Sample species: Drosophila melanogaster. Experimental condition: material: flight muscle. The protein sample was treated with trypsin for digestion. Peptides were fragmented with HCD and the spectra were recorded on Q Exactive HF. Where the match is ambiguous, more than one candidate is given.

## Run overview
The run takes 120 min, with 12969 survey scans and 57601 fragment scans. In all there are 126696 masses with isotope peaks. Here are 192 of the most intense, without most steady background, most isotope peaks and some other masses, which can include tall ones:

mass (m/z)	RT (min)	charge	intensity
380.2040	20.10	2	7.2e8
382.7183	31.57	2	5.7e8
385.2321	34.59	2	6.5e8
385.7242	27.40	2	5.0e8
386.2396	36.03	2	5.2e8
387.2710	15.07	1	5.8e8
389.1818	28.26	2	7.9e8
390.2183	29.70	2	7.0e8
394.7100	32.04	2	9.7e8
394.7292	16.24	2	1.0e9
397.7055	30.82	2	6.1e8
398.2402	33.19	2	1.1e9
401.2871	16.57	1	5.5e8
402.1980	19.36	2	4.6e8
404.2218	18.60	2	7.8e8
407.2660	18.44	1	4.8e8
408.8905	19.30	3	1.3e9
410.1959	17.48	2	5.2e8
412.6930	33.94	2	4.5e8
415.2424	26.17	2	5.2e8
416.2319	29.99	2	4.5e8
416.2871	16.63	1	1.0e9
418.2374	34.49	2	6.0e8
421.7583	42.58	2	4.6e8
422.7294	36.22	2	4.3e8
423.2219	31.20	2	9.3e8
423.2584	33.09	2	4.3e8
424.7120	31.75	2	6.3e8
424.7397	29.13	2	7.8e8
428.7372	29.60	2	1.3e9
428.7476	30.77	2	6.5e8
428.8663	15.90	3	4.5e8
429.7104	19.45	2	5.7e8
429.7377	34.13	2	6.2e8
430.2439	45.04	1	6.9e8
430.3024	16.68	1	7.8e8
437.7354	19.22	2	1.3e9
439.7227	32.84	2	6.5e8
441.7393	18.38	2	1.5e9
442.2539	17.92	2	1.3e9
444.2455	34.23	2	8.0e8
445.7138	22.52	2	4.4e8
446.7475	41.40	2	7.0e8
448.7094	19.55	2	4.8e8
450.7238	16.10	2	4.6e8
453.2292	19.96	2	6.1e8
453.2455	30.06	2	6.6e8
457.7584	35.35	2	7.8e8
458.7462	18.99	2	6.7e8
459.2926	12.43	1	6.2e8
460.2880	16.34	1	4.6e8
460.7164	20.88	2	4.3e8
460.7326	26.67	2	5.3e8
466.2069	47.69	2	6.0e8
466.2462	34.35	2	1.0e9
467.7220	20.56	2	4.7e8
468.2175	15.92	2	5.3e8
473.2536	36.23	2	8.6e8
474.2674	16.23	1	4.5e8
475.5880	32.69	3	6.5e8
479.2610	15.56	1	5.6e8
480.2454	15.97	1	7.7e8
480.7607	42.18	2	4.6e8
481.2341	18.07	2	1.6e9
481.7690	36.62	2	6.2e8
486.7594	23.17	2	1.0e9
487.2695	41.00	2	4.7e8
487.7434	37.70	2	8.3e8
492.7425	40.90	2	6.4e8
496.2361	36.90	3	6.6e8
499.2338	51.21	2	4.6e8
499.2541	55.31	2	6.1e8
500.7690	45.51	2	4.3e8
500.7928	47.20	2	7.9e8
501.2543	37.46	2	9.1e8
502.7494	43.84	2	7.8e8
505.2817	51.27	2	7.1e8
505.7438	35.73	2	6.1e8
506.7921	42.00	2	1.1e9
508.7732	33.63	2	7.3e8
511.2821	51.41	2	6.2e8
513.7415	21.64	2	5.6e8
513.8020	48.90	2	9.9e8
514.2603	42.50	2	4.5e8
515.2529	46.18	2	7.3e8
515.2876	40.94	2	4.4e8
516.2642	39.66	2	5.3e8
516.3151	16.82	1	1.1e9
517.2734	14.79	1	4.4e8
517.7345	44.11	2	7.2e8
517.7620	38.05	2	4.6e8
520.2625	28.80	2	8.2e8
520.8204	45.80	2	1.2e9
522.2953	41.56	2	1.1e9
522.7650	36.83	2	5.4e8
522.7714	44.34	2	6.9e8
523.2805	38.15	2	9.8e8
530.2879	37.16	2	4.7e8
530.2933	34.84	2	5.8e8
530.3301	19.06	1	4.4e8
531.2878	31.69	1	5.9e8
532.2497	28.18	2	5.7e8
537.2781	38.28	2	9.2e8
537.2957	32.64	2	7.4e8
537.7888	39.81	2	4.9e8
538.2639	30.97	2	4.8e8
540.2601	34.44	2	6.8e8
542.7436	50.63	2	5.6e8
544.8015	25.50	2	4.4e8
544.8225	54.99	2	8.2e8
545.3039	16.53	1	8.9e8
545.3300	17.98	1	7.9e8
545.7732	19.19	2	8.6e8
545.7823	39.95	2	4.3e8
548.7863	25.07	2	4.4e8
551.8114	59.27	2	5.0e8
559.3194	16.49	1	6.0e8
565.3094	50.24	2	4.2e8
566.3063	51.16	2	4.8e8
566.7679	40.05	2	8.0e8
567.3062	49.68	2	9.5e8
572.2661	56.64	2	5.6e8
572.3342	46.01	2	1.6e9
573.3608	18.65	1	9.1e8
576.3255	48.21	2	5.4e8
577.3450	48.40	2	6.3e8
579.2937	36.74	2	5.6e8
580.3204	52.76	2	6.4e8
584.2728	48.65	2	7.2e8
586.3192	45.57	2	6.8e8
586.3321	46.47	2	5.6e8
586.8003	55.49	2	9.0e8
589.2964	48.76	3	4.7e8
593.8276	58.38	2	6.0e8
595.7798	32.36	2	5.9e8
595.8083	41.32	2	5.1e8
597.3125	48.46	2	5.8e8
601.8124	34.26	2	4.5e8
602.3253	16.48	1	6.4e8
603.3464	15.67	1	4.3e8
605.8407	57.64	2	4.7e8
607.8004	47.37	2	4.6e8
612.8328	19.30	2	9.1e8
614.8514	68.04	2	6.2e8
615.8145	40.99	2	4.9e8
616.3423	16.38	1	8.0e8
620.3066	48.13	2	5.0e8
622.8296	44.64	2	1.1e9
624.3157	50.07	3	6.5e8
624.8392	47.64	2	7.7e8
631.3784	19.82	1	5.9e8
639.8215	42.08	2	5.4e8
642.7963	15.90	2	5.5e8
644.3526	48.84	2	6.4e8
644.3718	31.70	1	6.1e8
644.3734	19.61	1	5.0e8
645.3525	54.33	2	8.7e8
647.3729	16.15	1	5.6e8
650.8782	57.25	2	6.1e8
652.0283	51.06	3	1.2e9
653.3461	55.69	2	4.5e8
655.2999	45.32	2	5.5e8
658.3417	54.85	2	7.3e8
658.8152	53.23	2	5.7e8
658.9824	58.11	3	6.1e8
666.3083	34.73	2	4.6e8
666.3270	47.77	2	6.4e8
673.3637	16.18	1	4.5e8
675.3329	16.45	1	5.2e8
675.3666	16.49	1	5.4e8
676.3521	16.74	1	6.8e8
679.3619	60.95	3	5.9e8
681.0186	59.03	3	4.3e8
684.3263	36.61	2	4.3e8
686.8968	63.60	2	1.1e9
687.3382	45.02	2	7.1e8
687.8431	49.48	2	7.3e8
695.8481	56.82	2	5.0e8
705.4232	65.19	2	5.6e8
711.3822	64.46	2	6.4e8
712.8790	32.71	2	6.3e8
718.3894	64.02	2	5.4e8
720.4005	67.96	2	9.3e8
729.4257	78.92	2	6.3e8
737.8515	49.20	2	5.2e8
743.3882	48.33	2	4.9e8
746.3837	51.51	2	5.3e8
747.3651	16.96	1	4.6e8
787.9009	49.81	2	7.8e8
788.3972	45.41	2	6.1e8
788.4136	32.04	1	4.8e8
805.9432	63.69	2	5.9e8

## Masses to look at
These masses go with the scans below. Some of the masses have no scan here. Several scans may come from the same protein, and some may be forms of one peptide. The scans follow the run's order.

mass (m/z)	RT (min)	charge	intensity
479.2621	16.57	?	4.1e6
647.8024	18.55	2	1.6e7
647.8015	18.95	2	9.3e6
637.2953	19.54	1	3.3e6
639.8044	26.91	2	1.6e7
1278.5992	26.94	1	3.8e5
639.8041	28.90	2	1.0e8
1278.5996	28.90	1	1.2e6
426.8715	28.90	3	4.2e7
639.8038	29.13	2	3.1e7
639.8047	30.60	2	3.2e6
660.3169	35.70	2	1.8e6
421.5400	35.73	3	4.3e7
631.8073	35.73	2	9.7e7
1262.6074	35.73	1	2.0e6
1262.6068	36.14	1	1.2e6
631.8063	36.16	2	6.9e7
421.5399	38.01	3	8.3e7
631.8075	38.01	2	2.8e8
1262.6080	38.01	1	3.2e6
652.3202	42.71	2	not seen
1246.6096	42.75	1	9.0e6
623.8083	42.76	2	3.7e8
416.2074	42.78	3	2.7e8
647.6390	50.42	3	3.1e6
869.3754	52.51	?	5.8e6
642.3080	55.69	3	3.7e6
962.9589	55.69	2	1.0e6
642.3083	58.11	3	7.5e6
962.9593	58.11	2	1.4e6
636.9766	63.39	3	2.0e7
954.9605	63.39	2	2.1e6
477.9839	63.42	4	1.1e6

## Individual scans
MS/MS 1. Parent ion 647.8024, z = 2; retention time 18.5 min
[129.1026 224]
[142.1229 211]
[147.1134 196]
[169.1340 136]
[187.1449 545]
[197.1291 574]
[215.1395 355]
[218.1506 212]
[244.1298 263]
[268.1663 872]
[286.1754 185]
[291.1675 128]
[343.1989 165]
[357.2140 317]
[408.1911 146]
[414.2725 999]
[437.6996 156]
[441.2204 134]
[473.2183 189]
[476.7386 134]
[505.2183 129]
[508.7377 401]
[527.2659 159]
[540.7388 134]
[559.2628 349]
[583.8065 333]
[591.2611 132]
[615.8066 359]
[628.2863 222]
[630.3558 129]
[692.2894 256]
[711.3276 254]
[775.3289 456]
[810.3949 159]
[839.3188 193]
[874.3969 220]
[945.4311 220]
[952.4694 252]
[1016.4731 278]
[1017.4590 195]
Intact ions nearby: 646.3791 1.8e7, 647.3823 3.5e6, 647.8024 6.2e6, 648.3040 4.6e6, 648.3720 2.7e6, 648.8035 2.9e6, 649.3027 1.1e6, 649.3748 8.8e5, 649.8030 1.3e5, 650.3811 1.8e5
Proposed peptides:
- ITAAVM[+15.9949]HM[+31.9898]GGMK (65%)
- ITAAVM[+15.9949]HMGGM[+31.9898]K (15%)
- ITAAVMHM[+31.9898]GGM[+15.9949]K (5%)
Same sequence; the site is what is uncertain.
Source protein: Myosin heavy chain, muscle (Mhc, P05661)
Annotated peaks, taking the likeliest candidate:
[129.1026 224] y1-H2O
[142.1229 211] unassigned
[147.1134 196] y1
[169.1340 136] unassigned
[187.1449 545] a2
[197.1291 574] b2-H2O
[215.1395 355] b2
[218.1506 212] unassigned
[244.1298 263] internal TAA
[268.1663 872] b3-H2O
[286.1754 185] b3
[291.1675 128] unassigned
[343.1989 165] internal TAAV
[357.2140 317] b4
[408.1911 146] unassigned
[414.2725 999] unassigned
[437.6996 156] unassigned
[441.2204 134] unassigned
[473.2183 189] y9-CH4SO++
[476.7386 134] unassigned
[505.2183 129] y9++
[508.7377 401] y10-CH4SO++
[527.2659 159] unassigned
[540.7388 134] y10++
[559.2628 349] y11-CH4SO++
[583.8065 333] unassigned
[591.2611 132] y11++
[615.8066 359] p-CH4SO++
[628.2863 222] unassigned
[630.3558 129] unassigned
[692.2894 256] y6
[711.3276 254] unassigned
[775.3289 456] y7-CH4SO
[810.3949 159] unassigned
[839.3188 193] y7
[874.3969 220] y8-CH4SO
[945.4311 220] y9-CH4SO
[952.4694 252] unassigned
[1016.4731 278] y10-CH4SO
[1017.4590 195] b10

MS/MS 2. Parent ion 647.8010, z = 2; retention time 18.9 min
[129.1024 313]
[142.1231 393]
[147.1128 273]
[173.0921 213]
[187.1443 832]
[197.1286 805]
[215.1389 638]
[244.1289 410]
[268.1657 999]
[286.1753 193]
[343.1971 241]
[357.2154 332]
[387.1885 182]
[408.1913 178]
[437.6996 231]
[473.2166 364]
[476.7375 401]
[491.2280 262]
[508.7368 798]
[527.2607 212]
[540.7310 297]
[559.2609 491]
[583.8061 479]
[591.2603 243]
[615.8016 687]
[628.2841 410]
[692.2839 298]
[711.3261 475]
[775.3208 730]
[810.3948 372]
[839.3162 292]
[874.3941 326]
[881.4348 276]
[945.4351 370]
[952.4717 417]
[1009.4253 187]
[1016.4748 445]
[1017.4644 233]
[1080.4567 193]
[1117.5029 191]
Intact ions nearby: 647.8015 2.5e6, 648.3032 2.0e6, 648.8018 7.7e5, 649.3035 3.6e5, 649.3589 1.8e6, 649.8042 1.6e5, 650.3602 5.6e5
Proposed peptides:
- ITAAVM[+15.9949]HM[+31.9898]GGMK (65%)
- ITAAVM[+15.9949]HMGGM[+31.9898]K (20%)
Same sequence; the site is what is uncertain.
Source protein: Myosin heavy chain, muscle (Mhc, P05661)
Annotated peaks, taking the likeliest candidate:
[129.1024 313] y1-H2O
[142.1231 393] unassigned
[147.1128 273] y1
[173.0921 213] unassigned
[187.1443 832] a2
[197.1286 805] b2-H2O
[215.1389 638] b2
[244.1289 410] internal TAA
[268.1657 999] b3-H2O
[286.1753 193] b3
[343.1971 241] internal TAAV
[357.2154 332] b4
[387.1885 182] unassigned
[408.1913 178] unassigned
[437.6996 231] unassigned
[473.2166 364] unassigned
[476.7375 401] unassigned
[491.2280 262] unassigned
[508.7368 798] y10-CH4SO++
[527.2607 212] unassigned
[540.7310 297] y10++
[559.2609 491] y11-CH4SO++
[583.8061 479] unassigned
[591.2603 243] y11++
[615.8016 687] p-CH4SO++
[628.2841 410] unassigned
[692.2839 298] y6
[711.3261 475] unassigned
[775.3208 730] y7-CH4SO
[810.3948 372] unassigned
[839.3162 292] y7
[874.3941 326] y8-CH4SO
[881.4348 276] unassigned
[945.4351 370] unassigned
[952.4717 417] unassigned
[1009.4253 187] y9
[1016.4748 445] unassigned
[1017.4644 233] b10
[1080.4567 193] y10
[1117.5029 191] unassigned

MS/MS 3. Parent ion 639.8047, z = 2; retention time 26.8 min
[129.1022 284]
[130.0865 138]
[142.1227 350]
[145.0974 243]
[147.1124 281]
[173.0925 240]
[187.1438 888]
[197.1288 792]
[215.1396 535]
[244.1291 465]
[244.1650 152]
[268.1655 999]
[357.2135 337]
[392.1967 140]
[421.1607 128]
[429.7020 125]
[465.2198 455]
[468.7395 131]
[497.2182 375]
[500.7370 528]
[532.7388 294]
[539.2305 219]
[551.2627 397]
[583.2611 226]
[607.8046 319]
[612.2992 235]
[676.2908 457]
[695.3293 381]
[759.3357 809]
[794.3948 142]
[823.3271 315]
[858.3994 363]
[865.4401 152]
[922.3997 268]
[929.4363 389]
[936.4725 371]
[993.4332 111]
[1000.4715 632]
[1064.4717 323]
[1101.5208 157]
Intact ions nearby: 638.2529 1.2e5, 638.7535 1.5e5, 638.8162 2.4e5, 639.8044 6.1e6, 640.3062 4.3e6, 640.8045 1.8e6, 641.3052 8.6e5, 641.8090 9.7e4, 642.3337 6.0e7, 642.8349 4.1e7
Proposed peptides:
- ITAAVM[+15.9949]HM[+15.9949]GGMK (95%)
Source protein: Myosin heavy chain, muscle (Mhc, P05661)
Annotated peaks:
[129.1022 284] y1-H2O
[130.0865 138] y1-NH3
[142.1227 350] unassigned
[145.0974 243] internal TA-CO
[147.1124 281] y1
[173.0925 240] internal TA
[187.1438 888] a2
[197.1288 792] b2-H2O
[215.1396 535] b2
[244.1291 465] internal TAA
[244.1650 152] unassigned
[268.1655 999] b3-H2O
[357.2135 337] b4
[392.1967 140] y4
[421.1607 128] unassigned
[429.7020 125] unassigned
[465.2198 455] y9-CH4SO++
[468.7395 131] unassigned
[497.2182 375] y9++
[500.7370 528] y10-CH4SO++
[532.7388 294] y10++
[539.2305 219] y5
[551.2627 397] y11-CH4SO++
[583.2611 226] y11++
[607.8046 319] p-CH4SO++
[612.2992 235] unassigned
[676.2908 457] y6
[695.3293 381] unassigned
[759.3357 809] unassigned
[794.3948 142] unassigned
[823.3271 315] y7
[858.3994 363] y8-CH4SO
[865.4401 152] unassigned
[922.3997 268] y8
[929.4363 389] y9-CH4SO
[936.4725 371] unassigned
[993.4332 111] y9
[1000.4715 632] y10-CH4SO
[1064.4717 323] y10
[1101.5208 157] y11-CH4SO

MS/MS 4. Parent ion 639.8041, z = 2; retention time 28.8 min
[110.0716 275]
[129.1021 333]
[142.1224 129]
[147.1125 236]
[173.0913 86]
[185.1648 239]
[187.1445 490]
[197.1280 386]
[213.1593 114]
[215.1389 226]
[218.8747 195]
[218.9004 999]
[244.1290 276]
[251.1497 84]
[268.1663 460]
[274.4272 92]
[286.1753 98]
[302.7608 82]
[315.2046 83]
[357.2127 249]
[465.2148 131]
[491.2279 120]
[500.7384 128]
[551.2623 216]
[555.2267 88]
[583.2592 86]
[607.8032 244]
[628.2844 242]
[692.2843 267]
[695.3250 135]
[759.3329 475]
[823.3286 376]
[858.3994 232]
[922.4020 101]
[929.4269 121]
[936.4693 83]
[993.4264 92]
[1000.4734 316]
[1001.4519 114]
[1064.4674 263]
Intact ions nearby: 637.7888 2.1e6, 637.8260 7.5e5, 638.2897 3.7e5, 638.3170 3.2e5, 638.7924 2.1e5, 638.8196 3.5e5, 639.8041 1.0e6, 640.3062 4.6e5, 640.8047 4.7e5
Same precursor as scan 3, but 2 min later. A modification may sit on another residue here, which would move the fragments between the two sites. Recurring here: that scan's b2, b4, y1, y7, y8, y9, y10 and y11++.
Proposed peptides:
- ITAAVMHM[+15.9949]GGM[+15.9949]K (99%)
Source protein: Myosin heavy chain, muscle (Mhc, P05661)
Annotated peaks:
[110.0716 275] immonium H
[129.1021 333] y1-H2O
[142.1224 129] unassigned
[147.1125 236] y1
[173.0913 86] internal TA
[185.1648 239] unassigned
[187.1445 490] a2
[197.1280 386] b2-H2O
[213.1593 114] unassigned
[215.1389 226] b2
[218.8747 195] unassigned
[218.9004 999] unassigned
[244.1290 276] internal TAA
[251.1497 84] unassigned
[268.1663 460] b3-H2O
[274.4272 92] unassigned
[286.1753 98] b3
[302.7608 82] unassigned
[315.2046 83] unassigned
[357.2127 249] b4
[465.2148 131] unassigned
[491.2279 120] y5-CH4SO
[500.7384 128] unassigned
[551.2623 216] y11-CH4SO++
[555.2267 88] y5
[583.2592 86] y11++
[607.8032 244] p-CH4SO++
[628.2844 242] y6-CH4SO
[692.2843 267] y6
[695.3250 135] unassigned
[759.3329 475] unassigned
[823.3286 376] y7
[858.3994 232] y8-CH4SO
[922.4020 101] y8
[929.4269 121] y9-CH4SO
[936.4693 83] unassigned
[993.4264 92] y9
[1000.4734 316] y10-CH4SO
[1001.4519 114] unassigned
[1064.4674 263] y10

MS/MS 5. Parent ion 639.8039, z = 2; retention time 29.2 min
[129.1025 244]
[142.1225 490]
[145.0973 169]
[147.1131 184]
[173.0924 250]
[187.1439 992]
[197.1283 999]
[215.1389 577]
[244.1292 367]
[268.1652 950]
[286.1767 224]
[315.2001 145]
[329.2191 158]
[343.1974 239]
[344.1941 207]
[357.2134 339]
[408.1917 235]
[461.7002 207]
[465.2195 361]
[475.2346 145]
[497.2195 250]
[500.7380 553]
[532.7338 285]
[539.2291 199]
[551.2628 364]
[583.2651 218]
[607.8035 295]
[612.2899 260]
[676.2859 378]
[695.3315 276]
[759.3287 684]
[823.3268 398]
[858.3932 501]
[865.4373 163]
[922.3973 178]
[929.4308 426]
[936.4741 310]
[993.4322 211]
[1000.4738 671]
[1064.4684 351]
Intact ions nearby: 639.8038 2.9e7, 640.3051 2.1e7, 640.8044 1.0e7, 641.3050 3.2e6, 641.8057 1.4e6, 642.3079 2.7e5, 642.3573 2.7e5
The same precursor as scan 4 and at about the same time. A modification may sit on another residue here, which would move the fragments between the two sites. Recurring here: that scan's b3, b4, y1, y7, y8, y9, y10 and y11++.
Proposed peptides:
- ITAAVM[+15.9949]HMGGM[+15.9949]K (95%)
Source protein: Myosin heavy chain, muscle (Mhc, P05661)
Annotated peaks:
[129.1025 244] y1-H2O
[142.1225 490] unassigned
[145.0973 169] internal TA-CO
[147.1131 184] y1
[173.0924 250] internal TA
[187.1439 992] a2
[197.1283 999] b2-H2O
[215.1389 577] b2
[244.1292 367] internal TAA
[268.1652 950] b3-H2O
[286.1767 224] b3
[315.2001 145] unassigned
[329.2191 158] a4
[343.1974 239] internal TAAV
[344.1941 207] y4-CH4SO
[357.2134 339] b4
[408.1917 235] y4
[461.7002 207] y8++
[465.2195 361] y9-CH4SO++
[475.2346 145] y5-CH4SO
[497.2195 250] y9++
[500.7380 553] y10-CH4SO++
[532.7338 285] y10++
[539.2291 199] y5
[551.2628 364] y11-CH4SO++
[583.2651 218] y11++
[607.8035 295] p-CH4SO++
[612.2899 260] y6-CH4SO
[676.2859 378] y6
[695.3315 276] unassigned
[759.3287 684] y7-CH4SO
[823.3268 398] y7
[858.3932 501] y8-CH4SO
[865.4373 163] unassigned
[922.3973 178] y8
[929.4308 426] y9-CH4SO
[936.4741 310] unassigned
[993.4322 211] y9
[1000.4738 671] y10-CH4SO
[1064.4684 351] y10

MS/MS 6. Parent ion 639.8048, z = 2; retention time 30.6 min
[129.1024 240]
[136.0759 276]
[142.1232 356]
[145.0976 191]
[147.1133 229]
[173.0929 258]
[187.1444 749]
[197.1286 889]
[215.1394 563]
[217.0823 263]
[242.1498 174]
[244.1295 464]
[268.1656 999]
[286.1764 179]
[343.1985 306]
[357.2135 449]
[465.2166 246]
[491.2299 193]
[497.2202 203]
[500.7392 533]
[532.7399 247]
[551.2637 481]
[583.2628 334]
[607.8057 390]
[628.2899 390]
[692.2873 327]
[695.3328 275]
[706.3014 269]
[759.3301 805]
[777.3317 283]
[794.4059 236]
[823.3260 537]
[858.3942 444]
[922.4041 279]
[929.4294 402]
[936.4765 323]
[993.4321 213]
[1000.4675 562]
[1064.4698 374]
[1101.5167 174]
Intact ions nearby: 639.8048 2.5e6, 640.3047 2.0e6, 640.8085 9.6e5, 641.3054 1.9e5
Same precursor as scan 3, but 4 min later. A modification may sit on another residue here, which would move the fragments between the two sites. The peaks in common include scan 3's y1, y7, y8, y9, y9++, y10, y10++ and y11++.
Proposed peptides:
- ITAAVMHM[+15.9949]GGM[+15.9949]K (95%)
Source protein: Myosin heavy chain, muscle (Mhc, P05661)
Annotated peaks:
[129.1024 240] y1-H2O
[136.0759 276] unassigned
[142.1232 356] unassigned
[145.0976 191] internal TA-CO
[147.1133 229] y1
[173.0929 258] internal TA
[187.1444 749] a2
[197.1286 889] b2-H2O
[215.1394 563] b2
[217.0823 263] unassigned
[242.1498 174] internal AAV
[244.1295 464] internal TAA
[268.1656 999] b3-H2O
[286.1764 179] b3
[343.1985 306] internal TAAV
[357.2135 449] b4
[465.2166 246] unassigned
[491.2299 193] y5-CH4SO
[497.2202 203] y9++
[500.7392 533] y10-CH4SO++
[532.7399 247] y10++
[551.2637 481] y11-CH4SO++
[583.2628 334] y11++
[607.8057 390] p-CH4SO++
[628.2899 390] y6-CH4SO
[692.2873 327] y6
[695.3328 275] unassigned
[706.3014 269] unassigned
[759.3301 805] y7-CH4SO
[777.3317 283] unassigned
[794.4059 236] unassigned
[823.3260 537] y7
[858.3942 444] y8-CH4SO
[922.4041 279] y8
[929.4294 402] y9-CH4SO
[936.4765 323] unassigned
[993.4321 213] y9
[1000.4675 562] y10-CH4SO
[1064.4698 374] y10
[1101.5167 174] y11-CH4SO

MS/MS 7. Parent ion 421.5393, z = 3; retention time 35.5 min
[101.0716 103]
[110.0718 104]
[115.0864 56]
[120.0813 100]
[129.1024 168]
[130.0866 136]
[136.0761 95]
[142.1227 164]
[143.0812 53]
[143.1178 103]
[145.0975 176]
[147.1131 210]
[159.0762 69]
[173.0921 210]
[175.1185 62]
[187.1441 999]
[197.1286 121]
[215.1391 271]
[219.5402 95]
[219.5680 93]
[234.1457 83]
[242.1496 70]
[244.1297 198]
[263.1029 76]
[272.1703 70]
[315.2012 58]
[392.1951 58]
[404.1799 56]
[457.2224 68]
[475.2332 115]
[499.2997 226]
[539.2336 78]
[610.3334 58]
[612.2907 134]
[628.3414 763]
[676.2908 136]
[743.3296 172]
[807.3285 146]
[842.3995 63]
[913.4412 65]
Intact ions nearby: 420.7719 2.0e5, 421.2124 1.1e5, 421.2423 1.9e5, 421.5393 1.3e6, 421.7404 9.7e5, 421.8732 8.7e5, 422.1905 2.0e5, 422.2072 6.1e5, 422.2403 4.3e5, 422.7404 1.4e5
Against scan 5, this peptide measures about 16.00 Da lighter. Recurring here: scan 5's b2, y1, y5 and y6. Shifted by that mass: that scan's y4 to 392.1951, y7 to 807.3285.
Proposed peptides:
- ITAAVMHM[+15.9949]GGMK (95%)
Source protein: Myosin heavy chain, muscle (Mhc, P05661)
Annotated peaks:
[101.0716 103] unassigned
[110.0718 104] immonium H
[115.0864 56] unassigned
[120.0813 100] unassigned
[129.1024 168] y1-H2O
[130.0866 136] y1-NH3
[136.0761 95] unassigned
[142.1227 164] unassigned
[143.0812 53] unassigned
[143.1178 103] unassigned
[145.0975 176] unassigned
[147.1131 210] y1
[159.0762 69] unassigned
[173.0921 210] unassigned
[175.1185 62] unassigned
[187.1441 999] a2
[197.1286 121] b2-H2O
[215.1391 271] b2
[219.5402 95] unassigned
[219.5680 93] unassigned
[234.1457 83] unassigned
[242.1496 70] internal AAV
[244.1297 198] internal TAA
[263.1029 76] unassigned
[272.1703 70] unassigned
[315.2012 58] unassigned
[392.1951 58] y4
[404.1799 56] unassigned
[457.2224 68] unassigned
[475.2332 115] y5-CH4SO
[499.2997 226] unassigned
[539.2336 78] y5
[610.3334 58] unassigned
[612.2907 134] y6-CH4SO
[628.3414 763] unassigned
[676.2908 136] y6
[743.3296 172] y7-CH4SO
[807.3285 146] y7
[842.3995 63] y8-CH4SO
[913.4412 65] y9-CH4SO

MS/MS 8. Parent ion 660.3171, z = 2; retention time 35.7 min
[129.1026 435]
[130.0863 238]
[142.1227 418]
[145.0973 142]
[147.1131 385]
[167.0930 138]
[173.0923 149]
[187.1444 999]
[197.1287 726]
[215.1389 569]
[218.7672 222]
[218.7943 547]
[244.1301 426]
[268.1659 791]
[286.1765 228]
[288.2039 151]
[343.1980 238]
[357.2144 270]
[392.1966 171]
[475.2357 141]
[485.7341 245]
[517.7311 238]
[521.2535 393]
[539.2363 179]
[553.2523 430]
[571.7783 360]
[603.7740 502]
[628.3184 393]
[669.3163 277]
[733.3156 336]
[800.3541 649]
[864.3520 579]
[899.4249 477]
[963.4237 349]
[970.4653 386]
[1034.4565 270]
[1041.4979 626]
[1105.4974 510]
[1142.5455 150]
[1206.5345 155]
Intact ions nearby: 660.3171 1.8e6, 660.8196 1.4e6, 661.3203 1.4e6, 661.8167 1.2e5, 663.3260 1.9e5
Relative to scan 6, the neutral mass is about 41.02 Da heavier. The peaks in common include scan 6's b2, b3, b4 and y1. Shifted by that mass, divided by the ion's charge: that scan's y6 to 733.3156, y7 to 864.3520, y8 to 963.4237, y9 to 1034.4565, y9++ to 517.7311.
Proposed peptides:
- ITAAVMH[+57.0215]M[+15.9949]GGMK (75%)
Source protein: Myosin heavy chain, muscle (Mhc, P05661), if the peptide is right
Annotated peaks:
[129.1026 435] y1-H2O
[130.0863 238] y1-NH3
[142.1227 418] unassigned
[145.0973 142] internal TA-CO
[147.1131 385] y1
[167.0930 138] unassigned
[173.0923 149] internal TA
[187.1444 999] a2
[197.1287 726] b2-H2O
[215.1389 569] b2
[218.7672 222] unassigned
[218.7943 547] unassigned
[244.1301 426] internal TAA
[268.1659 791] b3-H2O
[286.1765 228] b3
[288.2039 151] unassigned
[343.1980 238] internal TAAV
[357.2144 270] b4
[392.1966 171] y4
[475.2357 141] y5-CH4SO
[485.7341 245] y9-CH4SO++
[517.7311 238] y9++
[521.2535 393] y10-CH4SO++
[539.2363 179] y5
[553.2523 430] y10++
[571.7783 360] y11-CH4SO++
[603.7740 502] y11++
[628.3184 393] p-CH4SO++
[669.3163 277] y6-CH4SO
[733.3156 336] y6
[800.3541 649] y7-CH4SO
[864.3520 579] y7
[899.4249 477] y8-CH4SO
[963.4237 349] y8
[970.4653 386] y9-CH4SO
[1034.4565 270] y9
[1041.4979 626] y10-CH4SO
[1105.4974 510] y10
[1142.5455 150] y11-CH4SO
[1206.5345 155] y11

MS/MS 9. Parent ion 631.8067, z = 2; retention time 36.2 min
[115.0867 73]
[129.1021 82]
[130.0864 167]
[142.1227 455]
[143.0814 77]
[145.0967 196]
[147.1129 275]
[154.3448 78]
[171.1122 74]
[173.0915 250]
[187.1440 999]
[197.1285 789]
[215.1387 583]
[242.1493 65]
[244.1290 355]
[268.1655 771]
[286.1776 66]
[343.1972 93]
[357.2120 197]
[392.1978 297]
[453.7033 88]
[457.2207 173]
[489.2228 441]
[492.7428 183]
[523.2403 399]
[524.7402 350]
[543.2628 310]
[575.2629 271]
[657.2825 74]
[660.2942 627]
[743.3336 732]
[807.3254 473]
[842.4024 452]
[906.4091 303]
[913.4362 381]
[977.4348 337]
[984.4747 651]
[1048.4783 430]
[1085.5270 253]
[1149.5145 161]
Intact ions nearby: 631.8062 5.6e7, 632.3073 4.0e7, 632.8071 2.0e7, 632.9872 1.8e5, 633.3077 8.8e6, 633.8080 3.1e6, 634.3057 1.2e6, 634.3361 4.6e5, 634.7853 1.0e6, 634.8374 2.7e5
The same neutral mass as scan 7, at another charge. A modification may sit on another residue here, which would move the fragments between the two sites. The peaks in common include that scan's b2, y1, y4 and y7.
Proposed peptides:
- ITAAVM[+15.9949]HMGGMK (99%)
Source protein: Myosin heavy chain, muscle (Mhc, P05661)
Annotated peaks:
[115.0867 73] internal AA-CO
[129.1021 82] y1-H2O
[130.0864 167] y1-NH3
[142.1227 455] unassigned
[143.0814 77] internal AA
[145.0967 196] internal TA-CO
[147.1129 275] y1
[154.3448 78] unassigned
[171.1122 74] internal AV
[173.0915 250] internal TA
[187.1440 999] a2
[197.1285 789] b2-H2O
[215.1387 583] b2
[242.1493 65] internal AAV
[244.1290 355] internal TAA
[268.1655 771] b3-H2O
[286.1776 66] b3
[343.1972 93] internal TAAV
[357.2120 197] b4
[392.1978 297] y4
[453.7033 88] y8++
[457.2207 173] y9-CH4SO++
[489.2228 441] y9++
[492.7428 183] y10-CH4SO++
[523.2403 399] y5
[524.7402 350] y10++
[543.2628 310] y11-CH4SO++
[575.2629 271] y11++
[657.2825 74] unassigned
[660.2942 627] y6
[743.3336 732] y7-CH4SO
[807.3254 473] y7
[842.4024 452] y8-CH4SO
[906.4091 303] y8
[913.4362 381] y9-CH4SO
[977.4348 337] y9
[984.4747 651] y10-CH4SO
[1048.4783 430] y10
[1085.5270 253] y11-CH4SO
[1149.5145 161] y11

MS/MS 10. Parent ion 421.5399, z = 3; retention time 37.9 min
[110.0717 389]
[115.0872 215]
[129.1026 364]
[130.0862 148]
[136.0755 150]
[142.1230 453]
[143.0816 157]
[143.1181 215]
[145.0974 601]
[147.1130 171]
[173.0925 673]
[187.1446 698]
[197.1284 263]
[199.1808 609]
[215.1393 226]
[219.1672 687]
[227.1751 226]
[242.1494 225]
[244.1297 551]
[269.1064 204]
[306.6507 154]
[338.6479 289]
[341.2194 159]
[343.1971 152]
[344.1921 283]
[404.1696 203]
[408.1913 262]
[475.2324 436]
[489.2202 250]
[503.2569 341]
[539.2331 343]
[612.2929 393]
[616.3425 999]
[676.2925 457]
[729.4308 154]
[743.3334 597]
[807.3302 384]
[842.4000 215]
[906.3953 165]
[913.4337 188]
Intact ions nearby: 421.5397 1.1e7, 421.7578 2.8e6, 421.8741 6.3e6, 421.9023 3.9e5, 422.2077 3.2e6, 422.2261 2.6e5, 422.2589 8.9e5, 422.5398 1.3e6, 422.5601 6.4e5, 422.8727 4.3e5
The same neutral mass as scan 9, in a different charge state, but 2 min later. A modification may sit on another residue here, which would move the fragments between the two sites. Shared peaks include that scan's b2, y1, y7, y8 and y9++.
Proposed peptides:
- ITAAVMHMGGM[+15.9949]K (95%)
Source protein: Myosin heavy chain, muscle (Mhc, P05661)
Annotated peaks:
[110.0717 389] immonium H
[115.0872 215] unassigned
[129.1026 364] y1-H2O
[130.0862 148] y1-NH3
[136.0755 150] unassigned
[142.1230 453] unassigned
[143.0816 157] unassigned
[143.1181 215] unassigned
[145.0974 601] unassigned
[147.1130 171] y1
[173.0925 673] unassigned
[187.1446 698] a2
[197.1284 263] b2-H2O
[199.1808 609] unassigned
[215.1393 226] b2
[219.1672 687] unassigned
[227.1751 226] unassigned
[242.1494 225] internal AAV
[244.1297 551] internal TAA
[269.1064 204] unassigned
[306.6507 154] y6-CH4SO++
[338.6479 289] y6++
[341.2194 159] unassigned
[343.1971 152] internal TAAV
[344.1921 283] y4-CH4SO
[404.1696 203] y7++
[408.1913 262] y4
[475.2324 436] y5-CH4SO
[489.2202 250] y9++
[503.2569 341] unassigned
[539.2331 343] y5
[612.2929 393] y6-CH4SO
[616.3425 999] unassigned
[676.2925 457] y6
[729.4308 154] unassigned
[743.3334 597] y7-CH4SO
[807.3302 384] y7
[842.4000 215] y8-CH4SO
[906.3953 165] y8
[913.4337 188] y9-CH4SO

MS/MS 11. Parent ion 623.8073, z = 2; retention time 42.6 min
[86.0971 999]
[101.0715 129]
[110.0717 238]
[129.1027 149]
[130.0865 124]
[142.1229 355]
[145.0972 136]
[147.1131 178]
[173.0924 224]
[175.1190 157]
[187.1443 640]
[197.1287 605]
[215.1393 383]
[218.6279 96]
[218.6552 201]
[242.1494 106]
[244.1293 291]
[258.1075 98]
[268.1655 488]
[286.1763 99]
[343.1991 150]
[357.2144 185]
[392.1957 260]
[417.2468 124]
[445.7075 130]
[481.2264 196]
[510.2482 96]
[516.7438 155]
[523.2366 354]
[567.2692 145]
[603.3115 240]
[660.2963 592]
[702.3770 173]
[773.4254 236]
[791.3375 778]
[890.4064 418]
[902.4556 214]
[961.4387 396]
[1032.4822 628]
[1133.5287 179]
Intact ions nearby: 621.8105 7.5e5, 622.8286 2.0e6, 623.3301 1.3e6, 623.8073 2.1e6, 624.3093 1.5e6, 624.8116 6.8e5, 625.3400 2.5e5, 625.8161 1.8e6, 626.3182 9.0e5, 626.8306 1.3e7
Compared with scan 7, this peptide measures about 16.00 Da lighter. The peaks in common include that scan's b2, y1 and y4. Shifted by that mass: that scan's y5 to 523.2366, y6 to 660.2963, y7 to 791.3375.
Proposed peptides:
- ITAAVMHMGGMK (99%)
Source protein: Myosin heavy chain, muscle (Mhc, P05661)
Annotated peaks:
[86.0971 999] immonium L/I
[101.0715 129] unassigned
[110.0717 238] immonium H
[129.1027 149] y1-H2O
[130.0865 124] y1-NH3
[142.1229 355] unassigned
[145.0972 136] internal TA-CO
[147.1131 178] y1
[173.0924 224] internal TA
[175.1190 157] unassigned
[187.1443 640] a2
[197.1287 605] b2-H2O
[215.1393 383] b2
[218.6279 96] unassigned
[218.6552 201] unassigned
[242.1494 106] internal AAV
[244.1293 291] internal TAA
[258.1075 98] unassigned
[268.1655 488] b3-H2O
[286.1763 99] b3
[343.1991 150] unassigned
[357.2144 185] b4
[392.1957 260] y4
[417.2468 124] unassigned
[445.7075 130] y8++
[481.2264 196] y9++
[510.2482 96] unassigned
[516.7438 155] y10++
[523.2366 354] y5
[567.2692 145] y11++
[603.3115 240] unassigned
[660.2963 592] y6
[702.3770 173] unassigned
[773.4254 236] unassigned
[791.3375 778] y7
[890.4064 418] y8
[902.4556 214] unassigned
[961.4387 396] y9
[1032.4822 628] y10
[1133.5287 179] y11
Likely co-fragmented peptide: LTQEAVADLER [z=2] - 175.1190: y1; 343.1991: b3; 417.2468: y3; 603.3115: y5; 702.3770: y6; 902.4556: y8

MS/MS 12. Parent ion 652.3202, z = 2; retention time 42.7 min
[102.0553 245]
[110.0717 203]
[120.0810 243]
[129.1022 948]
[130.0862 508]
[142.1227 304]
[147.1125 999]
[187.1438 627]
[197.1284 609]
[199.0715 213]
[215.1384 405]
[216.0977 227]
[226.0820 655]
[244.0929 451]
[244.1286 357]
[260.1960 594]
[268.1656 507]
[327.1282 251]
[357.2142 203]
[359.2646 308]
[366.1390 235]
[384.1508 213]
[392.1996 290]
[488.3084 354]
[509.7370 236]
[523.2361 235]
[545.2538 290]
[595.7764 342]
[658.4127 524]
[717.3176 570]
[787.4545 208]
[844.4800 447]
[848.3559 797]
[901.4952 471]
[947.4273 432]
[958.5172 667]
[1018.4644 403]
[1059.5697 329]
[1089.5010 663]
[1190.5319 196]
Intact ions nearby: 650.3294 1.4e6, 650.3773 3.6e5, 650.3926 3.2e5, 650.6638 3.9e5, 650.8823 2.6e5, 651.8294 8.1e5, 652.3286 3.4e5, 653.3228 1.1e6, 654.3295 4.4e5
Compared with scan 11, this peptide measures about 57.03 Da heavier. The peaks in common include scan 11's b2, b4, y1, y4 and y5. Shifted by that mass, divided by the ion's charge: scan 11's y6 to 717.3176, y7 to 848.3559, y8 to 947.4273, y9 to 1018.4644, y9++ to 509.7370.
Proposed peptides:
- ITAAVMH[+57.0215]MGGMK (75%)
Source protein: Myosin heavy chain, muscle (Mhc, P05661), if the peptide is right
Annotated peaks:
[102.0553 245] unassigned
[110.0717 203] immonium H
[120.0810 243] unassigned
[129.1022 948] y1-H2O
[130.0862 508] y1-NH3
[142.1227 304] unassigned
[147.1125 999] y1
[187.1438 627] a2
[197.1284 609] b2-H2O
[199.0715 213] unassigned
[215.1384 405] b2
[216.0977 227] unassigned
[226.0820 655] unassigned
[244.0929 451] unassigned
[244.1286 357] internal TAA
[260.1960 594] unassigned
[268.1656 507] b3-H2O
[327.1282 251] unassigned
[357.2142 203] b4
[359.2646 308] unassigned
[366.1390 235] unassigned
[384.1508 213] unassigned
[392.1996 290] y4
[488.3084 354] unassigned
[509.7370 236] y9++
[523.2361 235] y5
[545.2538 290] y10++
[595.7764 342] y11++
[658.4127 524] unassigned
[717.3176 570] y6
[787.4545 208] unassigned
[844.4800 447] unassigned
[848.3559 797] y7
[901.4952 471] unassigned
[947.4273 432] y8
[958.5172 667] unassigned
[1018.4644 403] y9
[1059.5697 329] unassigned
[1089.5010 663] y10
[1190.5319 196] y11

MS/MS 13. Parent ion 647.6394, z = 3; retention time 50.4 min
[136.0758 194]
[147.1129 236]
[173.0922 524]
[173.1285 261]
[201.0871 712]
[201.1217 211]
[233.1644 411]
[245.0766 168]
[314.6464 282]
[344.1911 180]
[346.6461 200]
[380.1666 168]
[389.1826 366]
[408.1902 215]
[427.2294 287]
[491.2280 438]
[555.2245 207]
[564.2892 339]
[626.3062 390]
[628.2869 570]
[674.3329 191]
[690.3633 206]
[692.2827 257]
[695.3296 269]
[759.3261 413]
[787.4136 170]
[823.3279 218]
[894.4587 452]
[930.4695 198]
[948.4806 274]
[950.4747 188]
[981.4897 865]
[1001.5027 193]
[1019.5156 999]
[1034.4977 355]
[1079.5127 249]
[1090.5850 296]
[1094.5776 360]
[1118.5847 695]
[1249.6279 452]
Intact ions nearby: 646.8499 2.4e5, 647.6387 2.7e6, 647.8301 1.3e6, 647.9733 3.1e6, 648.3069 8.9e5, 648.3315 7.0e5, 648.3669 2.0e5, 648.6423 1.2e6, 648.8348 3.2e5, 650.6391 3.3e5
Compared with scan 6, this peptide measures about 662.30 Da heavier. Recurring here: that scan's y1, y6 and y7. Shifted by that mass: that scan's b3 to 948.4806 (b8 here), b4 to 1019.5156 (b9 here).
Proposed peptides:
- EDVYRITAAVMHM[+15.9949]GGM[+15.9949]K (99%)
Source protein: Myosin heavy chain, muscle (Mhc, P05661)
Annotated peaks:
[136.0758 194] immonium Y
[147.1129 236] y1
[173.0922 524] unassigned
[173.1285 261] unassigned
[201.0871 712] unassigned
[201.1217 211] unassigned
[233.1644 411] unassigned
[245.0766 168] b2
[314.6464 282] y6-CH4SO++
[344.1911 180] y4-CH4SO
[346.6461 200] y6++
[380.1666 168] unassigned
[389.1826 366] unassigned
[408.1902 215] y4
[427.2294 287] unassigned
[491.2280 438] y5-CH4SO
[555.2245 207] y5
[564.2892 339] unassigned
[626.3062 390] p-CH4SO+++
[628.2869 570] y6-CH4SO
[674.3329 191] unassigned
[690.3633 206] unassigned
[692.2827 257] y6
[695.3296 269] unassigned
[759.3261 413] y7-CH4SO
[787.4136 170] unassigned
[823.3279 218] y7
[894.4587 452] unassigned
[930.4695 198] b8-H2O
[948.4806 274] b8
[950.4747 188] unassigned
[981.4897 865] unassigned
[1001.5027 193] b9-H2O
[1019.5156 999] b9
[1034.4977 355] unassigned
[1079.5127 249] unassigned
[1090.5850 296] a10
[1094.5776 360] unassigned
[1118.5847 695] b10
[1249.6279 452] b11

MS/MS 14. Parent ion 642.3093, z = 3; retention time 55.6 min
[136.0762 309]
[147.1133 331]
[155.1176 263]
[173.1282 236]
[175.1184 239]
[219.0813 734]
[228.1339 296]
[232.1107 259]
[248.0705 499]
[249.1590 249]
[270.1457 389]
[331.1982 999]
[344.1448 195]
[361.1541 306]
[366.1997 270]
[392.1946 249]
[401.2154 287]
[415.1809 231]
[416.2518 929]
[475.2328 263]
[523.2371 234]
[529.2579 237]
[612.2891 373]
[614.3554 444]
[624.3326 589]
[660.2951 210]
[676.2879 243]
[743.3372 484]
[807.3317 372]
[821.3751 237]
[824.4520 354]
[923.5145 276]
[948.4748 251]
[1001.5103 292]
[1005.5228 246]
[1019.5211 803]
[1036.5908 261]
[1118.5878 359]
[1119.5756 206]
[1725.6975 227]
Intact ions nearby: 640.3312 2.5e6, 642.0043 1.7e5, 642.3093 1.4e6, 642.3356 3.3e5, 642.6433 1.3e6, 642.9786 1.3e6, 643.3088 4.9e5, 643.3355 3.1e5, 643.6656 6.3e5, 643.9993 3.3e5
Against scan 13, this peptide measures about 15.99 Da lighter. Shared peaks include scan 13's b8, b9, b10 and y1. Shifted by that mass: scan 13's y4 to 392.1946, y7 to 807.3317.
Proposed peptides:
- EDVYRITAAVM[+15.9949]HMGGMK (95%)
Source protein: Myosin heavy chain, muscle (Mhc, P05661)
Annotated peaks:
[136.0762 309] immonium Y
[147.1133 331] y1
[155.1176 263] unassigned
[173.1282 236] unassigned
[175.1184 239] unassigned
[219.0813 734] unassigned
[228.1339 296] unassigned
[232.1107 259] unassigned
[248.0705 499] unassigned
[249.1590 249] unassigned
[270.1457 389] unassigned
[331.1982 999] unassigned
[344.1448 195] b3
[361.1541 306] unassigned
[366.1997 270] unassigned
[392.1946 249] y4
[401.2154 287] unassigned
[415.1809 231] unassigned
[416.2518 929] unassigned
[475.2328 263] unassigned
[523.2371 234] y5
[529.2579 237] unassigned
[612.2891 373] unassigned
[614.3554 444] unassigned
[624.3326 589] unassigned
[660.2951 210] y6
[676.2879 243] unassigned
[743.3372 484] y7-CH4SO
[807.3317 372] y7
[821.3751 237] unassigned
[824.4520 354] unassigned
[923.5145 276] unassigned
[948.4748 251] b8
[1001.5103 292] b9-H2O
[1005.5228 246] unassigned
[1019.5211 803] b9
[1036.5908 261] unassigned
[1118.5878 359] b10
[1119.5756 206] unassigned
[1725.6975 227] unassigned
Likely co-fragmented peptide: SC[+57.0215]LVSLGYSIGK [z=2] - 248.0705: b2; 361.1541: b3; 624.3326: y6; 824.4520: y8; 923.5145: y9

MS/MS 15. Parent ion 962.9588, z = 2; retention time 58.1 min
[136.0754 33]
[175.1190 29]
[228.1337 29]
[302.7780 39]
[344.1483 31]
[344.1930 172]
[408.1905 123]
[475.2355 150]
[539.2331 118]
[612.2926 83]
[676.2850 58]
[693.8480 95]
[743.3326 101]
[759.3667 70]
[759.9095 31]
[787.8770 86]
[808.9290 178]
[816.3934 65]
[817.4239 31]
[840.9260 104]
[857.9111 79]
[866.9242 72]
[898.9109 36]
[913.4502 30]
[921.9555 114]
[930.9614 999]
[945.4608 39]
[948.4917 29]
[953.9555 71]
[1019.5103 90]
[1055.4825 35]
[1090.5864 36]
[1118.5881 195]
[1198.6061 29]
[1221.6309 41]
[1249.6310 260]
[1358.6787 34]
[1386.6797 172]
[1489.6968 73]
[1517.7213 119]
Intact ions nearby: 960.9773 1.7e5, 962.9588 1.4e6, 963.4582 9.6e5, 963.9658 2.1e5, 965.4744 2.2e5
The same neutral mass as scan 14, in a different charge state, but 2 min later. A modification may sit on another residue here, which would move the fragments between the two sites. Recurring here: that scan's b3, b8, b9 and b10.
Proposed peptides:
- EDVYRITAAVMHMGGM[+15.9949]K (99%)
Source protein: Myosin heavy chain, muscle (Mhc, P05661)
Annotated peaks:
[136.0754 33] immonium Y
[175.1190 29] unassigned
[228.1337 29] unassigned
[302.7780 39] unassigned
[344.1483 31] b3
[344.1930 172] y4-CH4SO
[408.1905 123] y4
[475.2355 150] y5-CH4SO
[539.2331 118] y5
[612.2926 83] y6-CH4SO
[676.2850 58] y6
[693.8480 95] b12++
[743.3326 101] y7-CH4SO
[759.3667 70] b13++
[759.9095 31] unassigned
[787.8770 86] b14++
[808.9290 178] y15-CH4SO++
[816.3934 65] b15++
[817.4239 31] unassigned
[840.9260 104] y15++
[857.9111 79] unassigned
[866.9242 72] unassigned
[898.9109 36] unassigned
[913.4502 30] unassigned
[921.9555 114] unassigned
[930.9614 999] p-CH4SO++
[945.4608 39] unassigned
[948.4917 29] b8
[953.9555 71] p-H2O++
[1019.5103 90] b9
[1055.4825 35] unassigned
[1090.5864 36] a10
[1118.5881 195] b10
[1198.6061 29] y12-CH4SO
[1221.6309 41] a11
[1249.6310 260] b11
[1358.6787 34] unassigned
[1386.6797 172] b12
[1489.6968 73] unassigned
[1517.7213 119] b13

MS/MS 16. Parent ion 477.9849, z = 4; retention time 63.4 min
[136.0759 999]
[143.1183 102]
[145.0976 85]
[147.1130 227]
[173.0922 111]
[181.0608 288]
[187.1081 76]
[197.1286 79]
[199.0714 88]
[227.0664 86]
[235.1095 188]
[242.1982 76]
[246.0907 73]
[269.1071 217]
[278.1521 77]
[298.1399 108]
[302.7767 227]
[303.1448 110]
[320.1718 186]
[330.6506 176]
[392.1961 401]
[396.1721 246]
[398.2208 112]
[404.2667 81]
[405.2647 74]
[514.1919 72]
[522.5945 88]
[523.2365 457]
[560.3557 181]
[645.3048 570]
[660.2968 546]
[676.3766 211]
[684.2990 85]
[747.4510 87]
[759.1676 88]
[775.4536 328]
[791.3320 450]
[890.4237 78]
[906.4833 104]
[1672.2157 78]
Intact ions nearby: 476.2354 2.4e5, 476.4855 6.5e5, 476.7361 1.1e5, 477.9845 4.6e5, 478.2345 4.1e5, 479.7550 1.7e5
Against scan 15, the neutral mass is about 15.99 Da lighter. Shifted by that mass: that scan's y4 to 392.1961, y5 to 523.2365, y6 to 660.2968.
Proposed peptides:
- EDVYRITAAVMHMGGMK (99%)
Source protein: Myosin heavy chain, muscle (Mhc, P05661)
Annotated peaks:
[136.0759 999] immonium Y
[143.1183 102] unassigned
[145.0976 85] internal TA-CO
[147.1130 227] y1
[173.0922 111] internal TA
[181.0608 288] unassigned
[187.1081 76] unassigned
[197.1286 79] unassigned
[199.0714 88] unassigned
[227.0664 86] b2-H2O
[235.1095 188] unassigned
[242.1982 76] unassigned
[246.0907 73] internal MGG
[269.1071 217] internal MH
[278.1521 77] y2
[298.1399 108] unassigned
[302.7767 227] unassigned
[303.1448 110] unassigned
[320.1718 186] internal YR
[330.6506 176] y6++
[392.1961 401] y4
[396.1721 246] y7++
[398.2208 112] unassigned
[404.2667 81] unassigned
[405.2647 74] unassigned
[514.1919 72] unassigned
[522.5945 88] y14+++
[523.2365 457] y5
[560.3557 181] unassigned
[645.3048 570] b5-H2O
[660.2968 546] y6
[676.3766 211] unassigned
[684.2990 85] unassigned
[747.4510 87] unassigned
[759.1676 88] unassigned
[775.4536 328] unassigned
[791.3320 450] y7
[890.4237 78] y16++
[906.4833 104] unassigned
[1672.2157 78] unassigned

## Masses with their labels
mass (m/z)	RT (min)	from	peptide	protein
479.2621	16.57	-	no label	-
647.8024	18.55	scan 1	ITAAVM[+15.9949]HM[+31.9898]GGMK (site uncertain)	Mhc
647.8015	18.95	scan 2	ITAAVM[+15.9949]HM[+31.9898]GGMK (site uncertain)	Mhc
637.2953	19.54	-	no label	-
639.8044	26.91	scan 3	ITAAVM[+15.9949]HM[+15.9949]GGMK	Mhc
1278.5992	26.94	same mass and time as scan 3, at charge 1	ITAAVM[+15.9949]HM[+15.9949]GGMK	Mhc
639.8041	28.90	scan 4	ITAAVMHM[+15.9949]GGM[+15.9949]K	Mhc
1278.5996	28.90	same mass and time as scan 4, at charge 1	ITAAVMHM[+15.9949]GGM[+15.9949]K	Mhc
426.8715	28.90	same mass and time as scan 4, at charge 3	ITAAVMHM[+15.9949]GGM[+15.9949]K	Mhc
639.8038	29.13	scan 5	ITAAVM[+15.9949]HMGGM[+15.9949]K	Mhc
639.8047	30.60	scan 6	ITAAVMHM[+15.9949]GGM[+15.9949]K	Mhc
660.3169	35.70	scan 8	ITAAVMH[+57.0215]M[+15.9949]GGMK (uncertain)	Mhc, if the peptide is right
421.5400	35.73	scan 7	ITAAVMHM[+15.9949]GGMK	Mhc
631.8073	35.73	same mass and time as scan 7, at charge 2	ITAAVMHM[+15.9949]GGMK	Mhc
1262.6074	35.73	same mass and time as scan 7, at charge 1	ITAAVMHM[+15.9949]GGMK	Mhc
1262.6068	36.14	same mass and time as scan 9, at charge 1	ITAAVM[+15.9949]HMGGMK	Mhc
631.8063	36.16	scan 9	ITAAVM[+15.9949]HMGGMK	Mhc
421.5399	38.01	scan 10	ITAAVMHMGGM[+15.9949]K	Mhc
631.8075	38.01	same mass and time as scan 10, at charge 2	ITAAVMHMGGM[+15.9949]K	Mhc
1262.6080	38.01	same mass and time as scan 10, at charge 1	ITAAVMHMGGM[+15.9949]K	Mhc
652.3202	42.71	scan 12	ITAAVMH[+57.0215]MGGMK (uncertain)	Mhc, if the peptide is right
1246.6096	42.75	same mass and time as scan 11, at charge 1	ITAAVMHMGGMK	Mhc
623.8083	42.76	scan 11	ITAAVMHMGGMK	Mhc
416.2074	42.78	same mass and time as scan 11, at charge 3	ITAAVMHMGGMK	Mhc
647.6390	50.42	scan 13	EDVYRITAAVMHM[+15.9949]GGM[+15.9949]K	Mhc
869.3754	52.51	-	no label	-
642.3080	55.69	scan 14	EDVYRITAAVM[+15.9949]HMGGMK	Mhc
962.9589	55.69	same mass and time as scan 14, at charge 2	EDVYRITAAVM[+15.9949]HMGGMK	Mhc
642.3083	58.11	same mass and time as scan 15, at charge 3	EDVYRITAAVMHMGGM[+15.9949]K	Mhc
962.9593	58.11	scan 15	EDVYRITAAVMHMGGM[+15.9949]K	Mhc
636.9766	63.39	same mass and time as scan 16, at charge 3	EDVYRITAAVMHMGGMK	Mhc
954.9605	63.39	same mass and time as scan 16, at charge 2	EDVYRITAAVMHMGGMK	Mhc
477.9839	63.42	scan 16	EDVYRITAAVMHMGGMK	Mhc

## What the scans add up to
- Scans 1, 2, 3, 4, 5, 6, 7, 9, 10, 11, 13, 14, 15 and 16: 2 peptides of Myosin heavy chain, muscle (Mhc, P05661). These scans cover residues 346-362 of its 1962 residues. Scans 8 and 12 may belong here too.